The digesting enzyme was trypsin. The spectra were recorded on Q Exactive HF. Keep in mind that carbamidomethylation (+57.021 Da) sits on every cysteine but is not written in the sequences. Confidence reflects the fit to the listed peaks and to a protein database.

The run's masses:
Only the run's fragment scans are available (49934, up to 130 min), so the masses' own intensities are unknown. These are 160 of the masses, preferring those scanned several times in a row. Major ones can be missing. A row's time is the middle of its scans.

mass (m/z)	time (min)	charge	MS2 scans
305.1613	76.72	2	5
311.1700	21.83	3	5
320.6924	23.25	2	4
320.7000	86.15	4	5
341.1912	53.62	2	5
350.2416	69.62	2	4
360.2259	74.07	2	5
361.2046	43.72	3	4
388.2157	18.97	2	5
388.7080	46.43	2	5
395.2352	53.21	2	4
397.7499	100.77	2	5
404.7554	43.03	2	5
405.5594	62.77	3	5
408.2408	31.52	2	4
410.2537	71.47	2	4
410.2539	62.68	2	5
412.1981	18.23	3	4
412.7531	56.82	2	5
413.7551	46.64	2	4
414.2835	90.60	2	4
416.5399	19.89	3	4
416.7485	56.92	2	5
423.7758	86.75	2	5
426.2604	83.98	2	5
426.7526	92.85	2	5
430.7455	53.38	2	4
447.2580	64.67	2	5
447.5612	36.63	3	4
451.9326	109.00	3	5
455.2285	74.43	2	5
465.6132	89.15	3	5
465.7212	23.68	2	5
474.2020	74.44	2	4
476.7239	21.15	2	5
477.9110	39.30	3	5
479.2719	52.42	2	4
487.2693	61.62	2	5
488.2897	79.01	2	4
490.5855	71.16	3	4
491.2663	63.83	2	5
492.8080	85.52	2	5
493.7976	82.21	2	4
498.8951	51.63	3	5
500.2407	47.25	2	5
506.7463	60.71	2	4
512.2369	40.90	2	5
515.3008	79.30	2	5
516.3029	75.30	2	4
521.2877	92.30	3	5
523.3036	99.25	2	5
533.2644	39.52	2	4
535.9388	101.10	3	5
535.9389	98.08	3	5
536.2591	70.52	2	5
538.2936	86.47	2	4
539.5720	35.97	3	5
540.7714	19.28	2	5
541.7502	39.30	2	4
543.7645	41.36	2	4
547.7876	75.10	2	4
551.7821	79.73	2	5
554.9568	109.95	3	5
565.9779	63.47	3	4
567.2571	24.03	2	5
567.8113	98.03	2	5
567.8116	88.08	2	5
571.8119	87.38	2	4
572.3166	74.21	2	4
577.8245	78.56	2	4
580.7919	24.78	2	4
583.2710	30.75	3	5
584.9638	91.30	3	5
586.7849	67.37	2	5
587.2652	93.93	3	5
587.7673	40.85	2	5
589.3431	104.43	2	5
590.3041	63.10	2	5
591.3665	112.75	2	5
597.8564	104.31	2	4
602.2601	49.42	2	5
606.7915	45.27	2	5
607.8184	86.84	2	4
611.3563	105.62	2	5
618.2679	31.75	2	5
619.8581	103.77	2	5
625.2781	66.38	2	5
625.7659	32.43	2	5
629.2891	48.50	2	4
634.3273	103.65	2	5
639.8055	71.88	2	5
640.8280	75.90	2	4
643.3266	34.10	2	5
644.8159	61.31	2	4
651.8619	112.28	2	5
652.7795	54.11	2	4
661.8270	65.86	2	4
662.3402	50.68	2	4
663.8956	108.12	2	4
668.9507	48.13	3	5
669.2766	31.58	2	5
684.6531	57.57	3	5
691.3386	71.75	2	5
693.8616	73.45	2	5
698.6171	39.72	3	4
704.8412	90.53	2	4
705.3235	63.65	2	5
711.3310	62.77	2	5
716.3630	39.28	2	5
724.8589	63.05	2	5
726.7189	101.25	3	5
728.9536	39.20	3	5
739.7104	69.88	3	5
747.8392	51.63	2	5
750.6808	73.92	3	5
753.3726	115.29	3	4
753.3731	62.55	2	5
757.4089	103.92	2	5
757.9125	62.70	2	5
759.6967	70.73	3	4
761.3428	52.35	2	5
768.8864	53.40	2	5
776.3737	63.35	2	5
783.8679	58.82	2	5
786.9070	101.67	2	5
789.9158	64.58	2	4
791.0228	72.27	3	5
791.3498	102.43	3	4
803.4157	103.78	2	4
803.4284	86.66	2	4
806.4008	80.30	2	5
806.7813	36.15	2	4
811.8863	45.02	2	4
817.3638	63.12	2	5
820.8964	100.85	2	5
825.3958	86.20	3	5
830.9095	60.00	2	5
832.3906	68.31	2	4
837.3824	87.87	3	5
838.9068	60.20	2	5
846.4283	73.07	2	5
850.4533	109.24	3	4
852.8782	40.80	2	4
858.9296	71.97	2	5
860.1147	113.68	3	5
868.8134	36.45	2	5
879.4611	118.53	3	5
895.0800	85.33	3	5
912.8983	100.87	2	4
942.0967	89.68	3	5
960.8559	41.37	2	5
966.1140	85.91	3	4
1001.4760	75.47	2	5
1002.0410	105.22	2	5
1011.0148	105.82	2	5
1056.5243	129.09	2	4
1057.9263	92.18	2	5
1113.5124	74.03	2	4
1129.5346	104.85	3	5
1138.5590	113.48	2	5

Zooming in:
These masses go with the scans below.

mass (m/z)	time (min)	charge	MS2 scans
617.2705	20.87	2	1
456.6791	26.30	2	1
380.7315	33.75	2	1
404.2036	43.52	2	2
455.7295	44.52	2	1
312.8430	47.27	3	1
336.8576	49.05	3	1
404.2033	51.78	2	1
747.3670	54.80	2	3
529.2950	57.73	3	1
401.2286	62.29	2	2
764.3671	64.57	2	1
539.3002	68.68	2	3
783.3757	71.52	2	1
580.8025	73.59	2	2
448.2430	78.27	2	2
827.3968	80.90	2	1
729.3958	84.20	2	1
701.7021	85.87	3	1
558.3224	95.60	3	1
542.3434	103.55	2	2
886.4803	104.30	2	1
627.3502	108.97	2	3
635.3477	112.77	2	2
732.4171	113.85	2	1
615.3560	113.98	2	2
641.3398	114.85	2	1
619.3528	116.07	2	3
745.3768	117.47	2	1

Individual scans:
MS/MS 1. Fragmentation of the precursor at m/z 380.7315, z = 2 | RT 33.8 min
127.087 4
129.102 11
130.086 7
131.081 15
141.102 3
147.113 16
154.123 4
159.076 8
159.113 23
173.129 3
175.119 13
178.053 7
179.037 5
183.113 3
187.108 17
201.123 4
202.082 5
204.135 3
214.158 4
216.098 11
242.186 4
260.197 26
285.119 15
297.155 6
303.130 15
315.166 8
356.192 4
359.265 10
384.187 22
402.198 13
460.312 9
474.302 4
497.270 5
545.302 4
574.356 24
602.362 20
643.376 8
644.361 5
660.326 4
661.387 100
Top candidate: VSNTVLK, probability 0.99
Fragment matches:
mz,ion
129.102,y1-H2O
130.086,y1-NH3
147.113,y1
159.113,a2
173.129,int(TV-CO)
183.113,int(TV-H2O)
187.108,b2
201.123,int(TV)
202.082,int(SN)
216.098,int(NT)
242.186,y2-H2O
260.197,y2
285.119,int(SNT-H2O)
297.155,int(NTV-H2O)
303.130,int(SNT)
315.166,int(NTV)
359.265,y3
384.187,b4-H2O
402.198,b4
460.312,y4
574.356,y5
643.376,y6-H2O
644.361,y6-NH3
661.387,y6

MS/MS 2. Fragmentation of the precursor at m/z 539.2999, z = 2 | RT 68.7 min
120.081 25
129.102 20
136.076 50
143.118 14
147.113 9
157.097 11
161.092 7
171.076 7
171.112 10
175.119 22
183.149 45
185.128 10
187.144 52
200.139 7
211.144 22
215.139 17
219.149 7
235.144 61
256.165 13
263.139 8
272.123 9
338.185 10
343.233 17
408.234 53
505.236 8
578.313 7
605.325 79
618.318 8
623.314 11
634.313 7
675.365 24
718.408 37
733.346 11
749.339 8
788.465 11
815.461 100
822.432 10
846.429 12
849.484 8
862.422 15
Top candidate: YVPLSETIR, probability 0.98
Fragment matches:
mz,ion
136.076,Imm-Y
175.119,y1
183.149,int(PL-CO)
187.144,int(TI-CO)
211.144,int(PL)
215.139,int(TI)
235.144,a2
263.139,b2
408.234,y7++
605.325,y5
718.408,y6
815.461,y7

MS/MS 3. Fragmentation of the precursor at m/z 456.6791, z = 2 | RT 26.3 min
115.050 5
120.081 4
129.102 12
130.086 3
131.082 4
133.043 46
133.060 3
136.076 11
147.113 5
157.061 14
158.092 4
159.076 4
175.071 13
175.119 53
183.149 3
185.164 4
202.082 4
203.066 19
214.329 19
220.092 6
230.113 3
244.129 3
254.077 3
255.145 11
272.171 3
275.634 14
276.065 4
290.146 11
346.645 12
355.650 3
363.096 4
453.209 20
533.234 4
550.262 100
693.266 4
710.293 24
Top candidate: SDCPYDR, probability 0.99
Fragment matches:
mz,ion
133.043,Imm-C(cam)
136.076,Imm-Y
158.092,y1-NH3
175.071,a2
175.119,y1
203.066,b2
275.634,y4++
276.065,int(DC)
290.146,y2
346.645,y5-H2O++
355.650,y5++
363.096,b3
453.209,y3
533.234,y4-NH3
550.262,y4
693.266,y5-NH3
710.293,y5

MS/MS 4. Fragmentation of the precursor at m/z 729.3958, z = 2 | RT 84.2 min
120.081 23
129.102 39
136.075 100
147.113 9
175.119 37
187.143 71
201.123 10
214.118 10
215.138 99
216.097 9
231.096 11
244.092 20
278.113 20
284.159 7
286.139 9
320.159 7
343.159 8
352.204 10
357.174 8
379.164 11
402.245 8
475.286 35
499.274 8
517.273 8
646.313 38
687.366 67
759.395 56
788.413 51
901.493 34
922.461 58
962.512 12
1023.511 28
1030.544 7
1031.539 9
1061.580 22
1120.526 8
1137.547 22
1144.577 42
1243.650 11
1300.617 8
Top candidate: TLVNELTPDAGSIK, probability 0.99
Fragment matches:
mz,ion
129.102,y1-H2O
147.113,y1
187.143,a2
201.123,int(SI)
214.118,int(VN)
215.138,b2
216.097,int(AGS)
244.092,int(NE)
343.159,int(VNE)
357.174,int(NEL)
475.286,y5
687.366,y7
788.413,y8
901.493,y9
1030.544,y10
1031.539,y10 M+1
1144.577,y11
1243.650,y12
Looks chimeric with: GVYNTYIEDNLR/2 at m/z 728.86, with y1 175.119, b3 320.159, y3 402.245, y4 517.273, y5 646.313, y6 759.395, y7 922.461, y8 1023.511, y9 1137.547, y10 1300.617

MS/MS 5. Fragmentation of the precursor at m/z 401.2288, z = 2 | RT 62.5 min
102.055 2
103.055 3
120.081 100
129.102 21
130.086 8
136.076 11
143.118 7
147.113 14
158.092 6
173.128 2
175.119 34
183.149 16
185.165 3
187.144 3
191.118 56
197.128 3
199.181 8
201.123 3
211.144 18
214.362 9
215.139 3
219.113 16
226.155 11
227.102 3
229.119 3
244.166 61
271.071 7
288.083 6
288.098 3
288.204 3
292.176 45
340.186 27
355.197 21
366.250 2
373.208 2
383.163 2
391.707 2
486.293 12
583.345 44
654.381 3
Top candidate: FAPLEPK, probability 0.99
Fragment matches:
mz,ion
102.055,Imm-E
120.081,Imm-F
129.102,y1-H2O
130.086,y1-NH3
147.113,y1
183.149,int(PL-CO)
191.118,a2
211.144,int(PL)
219.113,b2
226.155,y2-H2O
227.102,int(EP)
244.166,y2
292.176,y5++
340.186,int(PLE)
355.197,y3-H2O
373.208,y3
486.293,y4
583.345,y5
654.381,y6

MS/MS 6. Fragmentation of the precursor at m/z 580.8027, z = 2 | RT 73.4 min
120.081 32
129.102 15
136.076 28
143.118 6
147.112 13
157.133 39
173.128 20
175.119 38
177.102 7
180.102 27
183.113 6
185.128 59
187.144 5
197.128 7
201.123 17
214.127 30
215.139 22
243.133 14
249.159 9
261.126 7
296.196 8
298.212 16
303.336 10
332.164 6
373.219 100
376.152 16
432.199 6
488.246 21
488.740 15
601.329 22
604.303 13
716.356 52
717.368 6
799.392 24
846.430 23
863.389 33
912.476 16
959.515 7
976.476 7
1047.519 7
Top candidate: IALM(ox)DIDPTR, probability 0.99
Fragment matches:
mz,ion
157.133,a2
175.119,y1
185.128,b2
261.126,int(LM(ox))
298.212,b3
332.164,int(ALM(ox))
373.219,y3
376.152,int(LM(ox)D)
432.199,y7++
488.246,y4
488.740,y8++
601.329,y5
716.356,y6
799.392,y7-CH4SO
863.389,y7
912.476,y8-CH4SO
976.476,y8
1047.519,y9

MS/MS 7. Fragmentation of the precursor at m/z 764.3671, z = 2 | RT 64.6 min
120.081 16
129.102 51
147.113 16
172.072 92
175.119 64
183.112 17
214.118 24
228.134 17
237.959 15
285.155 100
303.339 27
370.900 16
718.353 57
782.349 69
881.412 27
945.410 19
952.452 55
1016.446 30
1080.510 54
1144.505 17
Top candidate: GNIVQAYPAM(ox)EYR, probability 0.99
Fragment matches:
mz,ion
172.072,b2
175.119,y1
228.134,int(NI)
285.155,b3
718.353,y6-CH4SO
782.349,y6
881.412,y7-CH4SO
945.410,y7
952.452,y8-CH4SO
1016.446,y8
1080.510,y9-CH4SO
1144.505,y9

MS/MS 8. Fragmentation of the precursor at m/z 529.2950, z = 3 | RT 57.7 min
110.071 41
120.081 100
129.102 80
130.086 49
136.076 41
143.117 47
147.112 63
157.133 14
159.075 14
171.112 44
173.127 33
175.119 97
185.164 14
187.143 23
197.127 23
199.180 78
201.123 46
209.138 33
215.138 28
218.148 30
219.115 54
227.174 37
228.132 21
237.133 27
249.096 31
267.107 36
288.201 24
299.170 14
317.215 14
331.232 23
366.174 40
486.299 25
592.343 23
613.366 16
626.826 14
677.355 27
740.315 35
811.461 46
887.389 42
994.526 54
Top candidate: not identified

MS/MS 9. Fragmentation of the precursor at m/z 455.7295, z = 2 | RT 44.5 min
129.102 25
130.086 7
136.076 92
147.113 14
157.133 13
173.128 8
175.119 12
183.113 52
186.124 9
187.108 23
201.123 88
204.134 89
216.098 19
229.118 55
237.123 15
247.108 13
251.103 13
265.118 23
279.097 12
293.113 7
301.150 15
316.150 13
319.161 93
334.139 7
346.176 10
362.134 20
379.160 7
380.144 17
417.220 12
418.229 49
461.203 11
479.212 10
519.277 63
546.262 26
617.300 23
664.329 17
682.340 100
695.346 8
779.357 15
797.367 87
Top candidate: LN(deam)YTVDGK, probability 0.99
Fragment matches:
mz,ion
129.102,y1-H2O
130.086,y1-NH3
136.076,Imm-Y
147.113,y1
186.124,y2-H2O
187.108,y2-NH3
201.123,a2
204.134,y2
229.118,b2
237.123,int(YT-CO)
247.108,int(YT-H2O)
251.103,int(N(deam)Y-CO)
265.118,int(YT)
279.097,int(N(deam)Y)
301.150,y3-H2O
316.150,int(TVD)
319.161,y3
362.134,int(N(deam)YT-H2O)
380.144,int(N(deam)YT)
418.229,y4
479.212,int(N(deam)YTV)
519.277,y5
664.329,y6-H2O
682.340,y6
779.357,y7-H2O
797.367,y7

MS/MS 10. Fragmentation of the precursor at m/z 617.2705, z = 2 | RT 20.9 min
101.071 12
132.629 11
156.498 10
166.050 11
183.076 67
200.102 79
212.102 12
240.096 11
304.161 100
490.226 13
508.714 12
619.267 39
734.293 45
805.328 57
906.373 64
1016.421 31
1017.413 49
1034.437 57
Top candidate: AQQTADEAN(deam)ER, probability 0.99
Fragment matches:
mz,ion
101.071,Imm-Q
183.076,b2-NH3
200.102,b2
304.161,y2
490.226,y4
508.714,y9-H2O++
619.267,y5
734.293,y6
805.328,y7
906.373,y8
1016.421,y9-H2O
1017.413,y9-NH3
1034.437,y9

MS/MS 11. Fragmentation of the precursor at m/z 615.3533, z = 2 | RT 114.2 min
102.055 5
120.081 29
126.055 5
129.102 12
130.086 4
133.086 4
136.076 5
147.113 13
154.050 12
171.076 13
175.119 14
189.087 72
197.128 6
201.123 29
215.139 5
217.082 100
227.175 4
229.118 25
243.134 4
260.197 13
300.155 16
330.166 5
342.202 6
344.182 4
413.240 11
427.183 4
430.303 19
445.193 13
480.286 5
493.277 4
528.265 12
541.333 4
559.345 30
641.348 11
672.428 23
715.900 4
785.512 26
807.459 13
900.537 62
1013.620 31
Top candidate: SEIDLIEGLLK, probability 0.99
Fragment matches:
mz,ion
102.055,Imm-E
129.102,y1-H2O
130.086,y1-NH3
147.113,y1
189.087,a2
201.123,int(ID-CO)
215.139,int(EI-CO)
217.082,b2
227.175,int(LI)
229.118,int(ID)
243.134,int(EI)
260.197,y2
300.155,int(IEG)
330.166,b3
342.202,int(IDL)
413.240,int(LIEG)
427.183,b4-H2O
430.303,y4
445.193,b4
541.333,y5-H2O
559.345,y5
672.428,y6
785.512,y7
900.537,y8
1013.620,y9

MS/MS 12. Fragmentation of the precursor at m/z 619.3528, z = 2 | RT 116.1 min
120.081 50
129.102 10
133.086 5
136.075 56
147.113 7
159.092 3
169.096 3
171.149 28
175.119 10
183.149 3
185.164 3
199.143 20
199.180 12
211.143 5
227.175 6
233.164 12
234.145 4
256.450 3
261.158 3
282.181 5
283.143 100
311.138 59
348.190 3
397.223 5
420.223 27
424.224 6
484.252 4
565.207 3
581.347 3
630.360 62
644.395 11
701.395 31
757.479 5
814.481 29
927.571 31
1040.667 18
Top candidate: YFILAPLWSK, probability 0.99
Fragment matches:
mz,ion
120.081,Imm-F
129.102,y1-H2O
136.075,Imm-Y
147.113,y1
159.092,Imm-W
169.096,int(AP)
183.149,int(PL-CO)
199.180,int(IL-CO)
211.143,int(PL)
227.175,int(IL)
233.164,int(FI-CO)
234.145,y2
261.158,int(FI)
282.181,int(LAP)
283.143,a2
311.138,b2
397.223,int(PLW)
420.223,y3
424.224,b3
484.252,int(PLWS)
630.360,y5
701.395,y6
814.481,y7
927.571,y8

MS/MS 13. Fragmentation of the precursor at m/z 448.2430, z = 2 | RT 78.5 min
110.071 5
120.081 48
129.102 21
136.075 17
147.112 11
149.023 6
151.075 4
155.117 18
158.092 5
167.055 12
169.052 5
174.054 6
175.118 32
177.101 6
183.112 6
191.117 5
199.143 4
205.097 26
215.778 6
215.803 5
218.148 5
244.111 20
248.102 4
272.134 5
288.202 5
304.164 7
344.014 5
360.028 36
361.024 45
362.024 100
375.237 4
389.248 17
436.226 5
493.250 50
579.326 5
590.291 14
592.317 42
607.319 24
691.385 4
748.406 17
Top candidate: FGVVGFGGR, probability 0.99
Fragment matches:
mz,ion
120.081,Imm-F
158.092,y1-NH3
175.118,y1
177.101,a2
199.143,int(VV)
205.097,b2
272.134,y3-NH3
304.164,b3
436.226,y4
493.250,y5
579.326,a6
592.317,y6
607.319,b6
691.385,y7
748.406,y8

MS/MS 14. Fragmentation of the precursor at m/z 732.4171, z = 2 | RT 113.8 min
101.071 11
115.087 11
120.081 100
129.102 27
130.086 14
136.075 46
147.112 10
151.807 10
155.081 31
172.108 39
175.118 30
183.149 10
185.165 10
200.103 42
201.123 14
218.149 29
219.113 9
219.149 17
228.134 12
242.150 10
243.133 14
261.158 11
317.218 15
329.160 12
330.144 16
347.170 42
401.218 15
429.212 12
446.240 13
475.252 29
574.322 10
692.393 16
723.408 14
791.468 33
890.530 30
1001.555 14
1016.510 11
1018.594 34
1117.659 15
Top candidate: QAFVQVVDFIVAK, probability 0.99
Fragment matches:
mz,ion
101.071,a1
120.081,Imm-F
129.102,y1-H2O
130.086,y1-NH3
147.112,y1
172.108,a2
200.103,b2
201.123,y2-NH3
218.149,y2
219.113,int(AF)
228.134,int(VQ)
261.158,int(FI)
317.218,y3
329.160,b3-H2O
330.144,b3-NH3
347.170,b3
429.212,b4-NH3
446.240,b4
475.252,int(VDFI)
692.393,y6
723.408,precursor-H2O++
791.468,y7
890.530,y8
1001.555,y9-NH3
1016.510,b9-H2O
1018.594,y9
1117.659,y10

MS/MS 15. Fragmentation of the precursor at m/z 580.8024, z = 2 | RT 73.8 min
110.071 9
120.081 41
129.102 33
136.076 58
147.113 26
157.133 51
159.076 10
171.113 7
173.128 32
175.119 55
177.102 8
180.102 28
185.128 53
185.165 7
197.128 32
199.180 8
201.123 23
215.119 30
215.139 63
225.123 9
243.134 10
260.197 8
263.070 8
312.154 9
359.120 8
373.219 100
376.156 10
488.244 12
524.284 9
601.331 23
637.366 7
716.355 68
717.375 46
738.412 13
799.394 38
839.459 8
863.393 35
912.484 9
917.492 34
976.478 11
The same precursor as scan 6 and at about the same time. Shared peaks include that scan's b2, y1, y3, y4, y5, y6, y7 and y8.
Top candidate: IALM(ox)DIDPTR, probability 0.99
Fragment matches:
mz,ion
157.133,a2
175.119,y1
185.128,b2
373.219,y3
376.156,int(LM(ox)D)
488.244,y4
601.331,y5
716.355,y6
799.394,y7-CH4SO
863.393,y7
976.478,y8

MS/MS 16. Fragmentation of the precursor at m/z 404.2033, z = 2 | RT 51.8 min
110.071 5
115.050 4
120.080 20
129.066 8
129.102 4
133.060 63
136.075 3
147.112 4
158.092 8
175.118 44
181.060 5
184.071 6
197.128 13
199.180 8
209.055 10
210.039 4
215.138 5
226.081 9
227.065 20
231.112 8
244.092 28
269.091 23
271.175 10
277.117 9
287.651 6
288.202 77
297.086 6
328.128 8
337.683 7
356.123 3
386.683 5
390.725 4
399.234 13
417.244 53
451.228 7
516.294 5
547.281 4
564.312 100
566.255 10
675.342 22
Top candidate: DGAFIER, probability 0.50; alternatively DGAFEIR, probability 0.05
Fragment matches for the first candidate:
mz,ion
120.080,Imm-F
129.066,int(GA)
158.092,y1-NH3
175.118,y1
226.081,b3-H2O
244.092,b3
337.683,y6-H2O++
399.234,y3-H2O
417.244,y3
547.281,y4-NH3
564.312,y4
675.342,y6-NH3

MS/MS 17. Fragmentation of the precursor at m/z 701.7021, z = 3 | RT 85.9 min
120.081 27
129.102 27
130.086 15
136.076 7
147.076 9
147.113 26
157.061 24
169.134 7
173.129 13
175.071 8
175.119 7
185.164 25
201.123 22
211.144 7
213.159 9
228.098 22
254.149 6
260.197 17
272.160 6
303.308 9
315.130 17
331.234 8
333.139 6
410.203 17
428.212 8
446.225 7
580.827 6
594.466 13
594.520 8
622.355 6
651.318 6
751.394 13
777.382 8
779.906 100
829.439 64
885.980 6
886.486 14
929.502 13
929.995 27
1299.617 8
Top candidate: SSASLVGEEGETLREQVAIK, probability 0.99
Fragment matches:
mz,ion
129.102,y1-H2O
130.086,y1-NH3
147.076,a2
147.113,y1
157.061,b2-H2O
173.129,int(SL-CO)
175.071,b2
185.164,int(LV-CO)
201.123,int(SL)
213.159,int(LV)
228.098,b3-H2O
254.149,int(ASL-H2O)
260.197,y2
272.160,int(ASL)
315.130,b4-H2O
331.234,y3
333.139,b4
428.212,b5-H2O
446.225,b5
622.355,y11++
751.394,y13++
779.906,y14++
829.439,y15++
885.980,y16++
929.502,y17++
929.995,y17++ M+1

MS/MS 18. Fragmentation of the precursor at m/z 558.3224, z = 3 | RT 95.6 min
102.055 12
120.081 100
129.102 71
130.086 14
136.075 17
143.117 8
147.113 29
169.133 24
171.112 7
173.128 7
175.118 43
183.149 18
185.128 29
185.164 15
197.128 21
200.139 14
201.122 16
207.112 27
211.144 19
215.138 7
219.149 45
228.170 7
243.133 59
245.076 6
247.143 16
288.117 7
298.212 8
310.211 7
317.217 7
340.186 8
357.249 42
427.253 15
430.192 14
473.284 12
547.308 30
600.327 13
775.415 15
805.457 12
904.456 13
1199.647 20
Top candidate: FVVKPVVEEVTEGIK, probability 0.99
Fragment matches:
mz,ion
102.055,Imm-E
120.081,Imm-F
129.102,y1-H2O
130.086,y1-NH3
147.113,y1
219.149,a2
247.143,b2
288.117,int(TEG)
317.217,y3
547.308,y5
600.327,y11++
775.415,y7
904.456,y8
1199.647,y11

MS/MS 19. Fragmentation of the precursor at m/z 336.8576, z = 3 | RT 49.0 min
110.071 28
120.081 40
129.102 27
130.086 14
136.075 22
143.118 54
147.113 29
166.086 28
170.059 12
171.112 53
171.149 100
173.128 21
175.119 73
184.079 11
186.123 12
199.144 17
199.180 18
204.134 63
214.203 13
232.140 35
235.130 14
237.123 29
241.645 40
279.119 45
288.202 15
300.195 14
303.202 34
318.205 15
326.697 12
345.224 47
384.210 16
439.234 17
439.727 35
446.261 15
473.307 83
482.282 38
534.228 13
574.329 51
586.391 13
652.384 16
Top candidate: IQDGLHIGR, probability 0.99
Fragment matches:
mz,ion
110.071,Imm-H
175.119,y1
232.140,y2
241.645,y4++
326.697,y6++
345.224,y3
384.210,y7++
439.234,y8-H2O++
439.727,y8-NH3++
482.282,y4
652.384,y6

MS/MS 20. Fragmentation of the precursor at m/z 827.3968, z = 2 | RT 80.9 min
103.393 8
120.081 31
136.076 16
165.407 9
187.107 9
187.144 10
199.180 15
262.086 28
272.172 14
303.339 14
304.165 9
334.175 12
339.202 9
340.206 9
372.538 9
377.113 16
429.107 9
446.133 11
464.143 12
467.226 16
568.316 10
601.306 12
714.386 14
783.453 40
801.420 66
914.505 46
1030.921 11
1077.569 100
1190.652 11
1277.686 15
Top candidate: M(ox)NDSIYLSIQNSPR, probability 0.99
Fragment matches:
mz,ion
136.076,Imm-Y
262.086,b2
272.172,y2
377.113,b3
446.133,b4-H2O
464.143,b4
601.306,y5
714.386,y6
801.420,y7
914.505,y8
1077.569,y9
1190.652,y10
1277.686,y11

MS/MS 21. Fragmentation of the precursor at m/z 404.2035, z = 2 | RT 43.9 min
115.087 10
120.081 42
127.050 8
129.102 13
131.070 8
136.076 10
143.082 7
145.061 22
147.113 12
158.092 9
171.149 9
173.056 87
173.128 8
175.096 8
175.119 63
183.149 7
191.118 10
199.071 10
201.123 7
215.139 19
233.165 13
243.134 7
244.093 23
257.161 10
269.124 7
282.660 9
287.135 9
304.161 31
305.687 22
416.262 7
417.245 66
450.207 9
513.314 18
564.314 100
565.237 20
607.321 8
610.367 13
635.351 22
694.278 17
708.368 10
Top candidate: DGAFIER, probability 0.99
Fragment matches:
mz,ion
120.081,Imm-F
145.061,a2
158.092,y1-NH3
173.056,b2
175.119,y1
215.139,int(IE-CO)
243.134,int(IE)
244.093,b3
282.660,y4++
287.135,y2-NH3
304.161,y2
417.245,y3
564.314,y4
635.351,y5

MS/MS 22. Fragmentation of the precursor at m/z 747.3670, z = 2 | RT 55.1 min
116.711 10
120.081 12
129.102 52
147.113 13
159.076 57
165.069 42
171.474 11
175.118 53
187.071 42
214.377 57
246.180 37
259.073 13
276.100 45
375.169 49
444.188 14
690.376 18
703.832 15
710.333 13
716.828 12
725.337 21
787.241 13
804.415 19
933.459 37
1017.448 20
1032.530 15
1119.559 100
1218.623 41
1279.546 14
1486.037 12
Top candidate: M(ox)QVSVENTTALER, probability 0.99
Fragment matches:
mz,ion
175.118,y1
259.073,b2-NH3
276.100,b2
375.169,b3
444.188,b4-H2O
690.376,y6
804.415,y7
933.459,y8
1032.530,y9
1119.559,y10
1218.623,y11

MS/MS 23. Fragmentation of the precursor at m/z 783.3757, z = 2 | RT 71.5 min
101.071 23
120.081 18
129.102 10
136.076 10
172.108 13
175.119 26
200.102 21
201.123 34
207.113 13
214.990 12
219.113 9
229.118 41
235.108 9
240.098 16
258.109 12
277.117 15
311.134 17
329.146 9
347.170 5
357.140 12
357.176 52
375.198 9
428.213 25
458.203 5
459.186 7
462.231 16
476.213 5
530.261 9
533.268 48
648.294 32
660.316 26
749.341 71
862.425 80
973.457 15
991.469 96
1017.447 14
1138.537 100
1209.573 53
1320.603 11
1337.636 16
Top candidate: VEQAFELTDASAER, probability 0.99
Fragment matches:
mz,ion
101.071,Imm-Q
120.081,Imm-F
172.108,int(QA-CO)
175.119,y1
200.102,int(QA)
201.123,a2
219.113,int(AF)
229.118,b2
240.098,int(EQ-H2O)
258.109,int(EQ)
277.117,int(FE)
311.134,int(EQA-H2O)
329.146,int(EQA)
347.170,int(QAF)
357.176,b3
375.198,y3
428.213,b4
462.231,y4
476.213,int(EQAF)
533.268,y5
648.294,y6
660.316,y12-H2O++
749.341,y7
862.425,y8
973.457,y9-H2O
991.469,y9
1138.537,y10
1209.573,y11
1320.603,y12-NH3
1337.636,y12

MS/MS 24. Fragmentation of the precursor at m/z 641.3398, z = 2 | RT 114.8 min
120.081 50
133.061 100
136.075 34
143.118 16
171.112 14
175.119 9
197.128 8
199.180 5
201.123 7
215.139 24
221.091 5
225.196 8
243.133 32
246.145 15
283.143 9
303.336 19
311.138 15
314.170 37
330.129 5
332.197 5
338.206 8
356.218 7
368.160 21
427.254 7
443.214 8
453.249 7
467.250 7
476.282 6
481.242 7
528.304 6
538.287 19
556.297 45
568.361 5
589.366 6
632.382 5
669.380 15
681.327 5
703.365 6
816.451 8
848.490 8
Top candidate: EIIEAIFYGIN, probability 0.99
Fragment matches:
mz,ion
120.081,Imm-F
133.061,y1
136.075,Imm-Y
143.118,int(GI-CO)
171.112,int(GI)
215.139,a2
221.091,int(YG)
243.133,b2
246.145,y2
283.143,int(FY-CO)
311.138,int(FY)
314.170,int(IEA)
332.197,int(AIF)
338.206,b3-H2O
356.218,b3
368.160,int(FYG)
427.254,int(IIEA)
467.250,b4-H2O
481.242,int(IFYG)
528.304,a5
538.287,b5-H2O
556.297,b5
669.380,b6
816.451,b7

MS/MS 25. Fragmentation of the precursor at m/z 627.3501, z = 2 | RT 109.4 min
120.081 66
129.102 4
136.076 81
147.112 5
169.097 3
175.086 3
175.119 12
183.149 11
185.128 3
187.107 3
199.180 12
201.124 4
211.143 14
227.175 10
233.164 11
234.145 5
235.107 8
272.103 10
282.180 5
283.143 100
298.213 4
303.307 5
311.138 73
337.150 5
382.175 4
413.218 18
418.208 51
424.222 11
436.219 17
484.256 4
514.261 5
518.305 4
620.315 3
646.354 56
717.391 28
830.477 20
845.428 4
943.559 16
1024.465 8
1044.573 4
Compared with scan 12, this peptide measures about 15.99 Da heavier. Recurring here: that scan's b2, b3, y1 and y2. Shifted by that mass: that scan's y3 to 436.219, y5 to 646.354, y6 to 717.391, y7 to 830.477, y8 to 943.559.
Top candidate: YFILAPLW(ox)SK, probability 0.75
Fragment matches:
mz,ion
120.081,Imm-F
129.102,y1-H2O
136.076,Imm-Y
147.112,y1
169.097,int(AP)
183.149,int(PL-CO)
185.128,int(LA)
199.180,int(IL-CO)
211.143,int(PL)
227.175,int(IL)
234.145,y2
282.180,int(LAP)
283.143,a2
298.213,int(ILA)
311.138,b2
413.218,int(PLW(ox))
418.208,y3-H2O
424.222,b3
436.219,y3
484.256,int(APLW(ox))
646.354,y5
717.391,y6
830.477,y7
943.559,y8

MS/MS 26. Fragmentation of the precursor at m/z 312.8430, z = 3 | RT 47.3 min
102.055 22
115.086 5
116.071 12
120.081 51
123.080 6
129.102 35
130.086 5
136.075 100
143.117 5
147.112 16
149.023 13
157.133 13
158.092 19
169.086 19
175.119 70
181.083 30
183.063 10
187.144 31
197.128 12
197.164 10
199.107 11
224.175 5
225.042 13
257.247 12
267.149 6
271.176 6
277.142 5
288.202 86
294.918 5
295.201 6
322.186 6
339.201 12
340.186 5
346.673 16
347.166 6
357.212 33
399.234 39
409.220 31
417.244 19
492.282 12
Top candidate: KLDYEIR, probability 0.80
Fragment matches:
mz,ion
102.055,Imm-E
136.075,Imm-Y
158.092,y1-NH3
175.119,y1
224.175,b2-H2O
271.176,y2-NH3
288.202,y2
339.201,b3-H2O
340.186,b3-NH3
357.212,b3
399.234,y3-H2O
417.244,y3

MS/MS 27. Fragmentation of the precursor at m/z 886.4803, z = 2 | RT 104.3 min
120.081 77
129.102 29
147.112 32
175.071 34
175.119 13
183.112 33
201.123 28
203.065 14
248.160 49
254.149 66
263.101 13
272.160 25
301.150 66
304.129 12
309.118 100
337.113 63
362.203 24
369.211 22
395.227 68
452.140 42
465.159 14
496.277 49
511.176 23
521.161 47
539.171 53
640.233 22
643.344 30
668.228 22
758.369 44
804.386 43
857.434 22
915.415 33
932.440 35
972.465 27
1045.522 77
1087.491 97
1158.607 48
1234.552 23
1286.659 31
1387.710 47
Top candidate: VTALTQLIQNAEQSGAK, probability 0.99
Fragment matches:
mz,ion
129.102,y1-H2O
147.112,y1
183.112,b2-H2O
201.123,b2
254.149,b3-H2O
272.160,b3
362.203,y4
804.386,y8
915.415,y9-NH3
932.440,y9
1045.522,y10
1158.607,y11
1286.659,y12
1387.710,y13

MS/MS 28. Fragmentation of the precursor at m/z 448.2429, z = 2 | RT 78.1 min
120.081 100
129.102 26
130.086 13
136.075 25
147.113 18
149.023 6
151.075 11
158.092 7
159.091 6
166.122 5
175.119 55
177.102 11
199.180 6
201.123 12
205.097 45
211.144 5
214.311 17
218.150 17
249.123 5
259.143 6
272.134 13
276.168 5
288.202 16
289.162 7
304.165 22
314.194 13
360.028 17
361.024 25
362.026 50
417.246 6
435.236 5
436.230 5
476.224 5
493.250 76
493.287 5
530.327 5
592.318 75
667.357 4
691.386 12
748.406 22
The same precursor as scan 13 and at about the same time. The peaks in common include scan 13's b2, b3, y1, y4, y5, y6, y7 and y8.
Top candidate: FGVVGFGGR, probability 0.99
Fragment matches:
mz,ion
120.081,Imm-F
158.092,y1-NH3
175.119,y1
177.102,a2
205.097,b2
272.134,y3-NH3
276.168,a3
289.162,y3
304.165,b3
436.230,y4
476.224,y5-NH3
493.250,y5
592.318,y6
691.386,y7
748.406,y8

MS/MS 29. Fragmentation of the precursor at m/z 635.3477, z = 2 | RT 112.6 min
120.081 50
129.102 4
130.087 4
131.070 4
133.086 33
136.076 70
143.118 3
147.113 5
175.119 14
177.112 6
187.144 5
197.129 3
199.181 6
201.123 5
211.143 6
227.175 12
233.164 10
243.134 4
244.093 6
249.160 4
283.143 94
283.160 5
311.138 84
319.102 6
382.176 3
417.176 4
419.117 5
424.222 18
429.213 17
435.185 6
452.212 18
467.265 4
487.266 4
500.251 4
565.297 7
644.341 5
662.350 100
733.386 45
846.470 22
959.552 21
Relative to scan 12, this peptide measures about 31.99 Da heavier. Recurring here: that scan's b2, b3 and y1. Shifted by that mass: that scan's y3 to 452.212, y5 to 662.350, y6 to 733.386, y7 to 846.470, y8 to 959.552.
Top candidate: YFILAPLW(diox)SK, probability 0.90
Fragment matches:
mz,ion
120.081,Imm-F
129.102,y1-H2O
130.087,y1-NH3
136.076,Imm-Y
147.113,y1
199.181,int(IL-CO)
211.143,int(PL)
227.175,int(IL)
283.143,a2
311.138,b2
424.222,b3
429.213,int(PLW(diox))
435.185,y3-NH3
452.212,y3
500.251,int(APLW(diox))
565.297,y4
644.341,y5-H2O
662.350,y5
733.386,y6
846.470,y7
959.552,y8

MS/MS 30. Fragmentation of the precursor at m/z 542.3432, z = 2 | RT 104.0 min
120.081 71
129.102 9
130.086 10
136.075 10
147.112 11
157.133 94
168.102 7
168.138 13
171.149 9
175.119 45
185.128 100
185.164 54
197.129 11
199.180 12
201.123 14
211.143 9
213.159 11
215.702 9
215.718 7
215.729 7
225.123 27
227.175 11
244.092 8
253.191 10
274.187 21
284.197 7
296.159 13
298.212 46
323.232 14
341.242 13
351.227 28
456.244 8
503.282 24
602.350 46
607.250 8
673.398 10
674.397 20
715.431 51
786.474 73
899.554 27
Top candidate: ALLALVDQLK, probability 0.95
Fragment matches:
mz,ion
129.102,y1-H2O
130.086,y1-NH3
147.112,y1
157.133,a2
185.128,b2
185.164,int(LV-CO)
199.180,int(LL-CO)
213.159,int(LV)
227.175,int(LL)
244.092,int(DQ)
284.197,int(ALV)
298.212,b3
456.244,int(LVDQ)
503.282,y4
602.350,y5
715.431,y6
786.474,y7
899.554,y8

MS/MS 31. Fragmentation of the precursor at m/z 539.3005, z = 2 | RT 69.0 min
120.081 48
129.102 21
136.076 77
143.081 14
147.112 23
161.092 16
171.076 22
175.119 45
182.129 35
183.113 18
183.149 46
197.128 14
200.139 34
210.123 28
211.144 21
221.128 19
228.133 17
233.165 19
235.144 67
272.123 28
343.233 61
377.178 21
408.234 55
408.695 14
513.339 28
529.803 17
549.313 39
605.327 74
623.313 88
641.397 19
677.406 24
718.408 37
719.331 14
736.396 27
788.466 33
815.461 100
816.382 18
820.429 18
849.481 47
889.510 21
The same precursor as scan 2 and at about the same time. Recurring here: that scan's y1, y5, y6, y7 and y7++.
Top candidate: YVPLSETIR, probability 0.98
Fragment matches:
mz,ion
136.076,Imm-Y
175.119,y1
235.144,a2
408.234,y7++
605.327,y5
718.408,y6
815.461,y7

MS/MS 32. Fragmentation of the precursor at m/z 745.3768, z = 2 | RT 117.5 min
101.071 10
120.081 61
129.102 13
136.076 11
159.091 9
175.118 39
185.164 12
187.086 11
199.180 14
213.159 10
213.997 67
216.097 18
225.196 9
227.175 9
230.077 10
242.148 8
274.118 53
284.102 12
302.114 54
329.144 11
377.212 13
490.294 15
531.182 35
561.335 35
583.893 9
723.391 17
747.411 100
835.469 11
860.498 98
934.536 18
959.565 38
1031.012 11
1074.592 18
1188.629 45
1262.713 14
Top candidate: DWNDVIWAITTR, probability 0.99
Fragment matches:
mz,ion
159.091,Imm-W
175.118,y1
185.164,int(VI-CO)
213.159,int(VI)
230.077,int(ND)
274.118,a2
284.102,b2-H2O
302.114,b2
329.144,int(NDV)
377.212,y3
490.294,y4
531.182,b4
561.335,y5
747.411,y6
860.498,y7
959.565,y8
1074.592,y9
1188.629,y10

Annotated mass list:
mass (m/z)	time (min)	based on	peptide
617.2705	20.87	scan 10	AQQTADEAN(deam)ER
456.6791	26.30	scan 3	SDCPYDR
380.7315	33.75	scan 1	VSNTVLK
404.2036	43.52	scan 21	DGAFIER
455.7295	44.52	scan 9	LN(deam)YTVDGK
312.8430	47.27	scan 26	KLDYEIR (uncertain)
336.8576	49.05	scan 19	IQDGLHIGR
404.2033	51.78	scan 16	DGAFIER (only a guess)
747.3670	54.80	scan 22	M(ox)QVSVENTTALER
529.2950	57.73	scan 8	unassigned
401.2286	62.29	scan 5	FAPLEPK
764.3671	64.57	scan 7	GNIVQAYPAM(ox)EYR
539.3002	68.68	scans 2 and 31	YVPLSETIR
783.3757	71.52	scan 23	VEQAFELTDASAER
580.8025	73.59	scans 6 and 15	IALM(ox)DIDPTR
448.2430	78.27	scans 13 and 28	FGVVGFGGR
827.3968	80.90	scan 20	M(ox)NDSIYLSIQNSPR
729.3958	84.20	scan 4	TLVNELTPDAGSIK
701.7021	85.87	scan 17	SSASLVGEEGETLREQVAIK
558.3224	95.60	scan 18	FVVKPVVEEVTEGIK
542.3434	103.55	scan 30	ALLALVDQLK
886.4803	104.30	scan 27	VTALTQLIQNAEQSGAK
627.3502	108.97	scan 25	YFILAPLW(ox)SK (uncertain)
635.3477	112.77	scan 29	YFILAPLW(diox)SK
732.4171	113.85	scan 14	QAFVQVVDFIVAK
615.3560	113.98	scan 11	SEIDLIEGLLK
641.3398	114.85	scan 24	EIIEAIFYGIN
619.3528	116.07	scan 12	YFILAPLWSK
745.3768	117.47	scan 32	DWNDVIWAITTR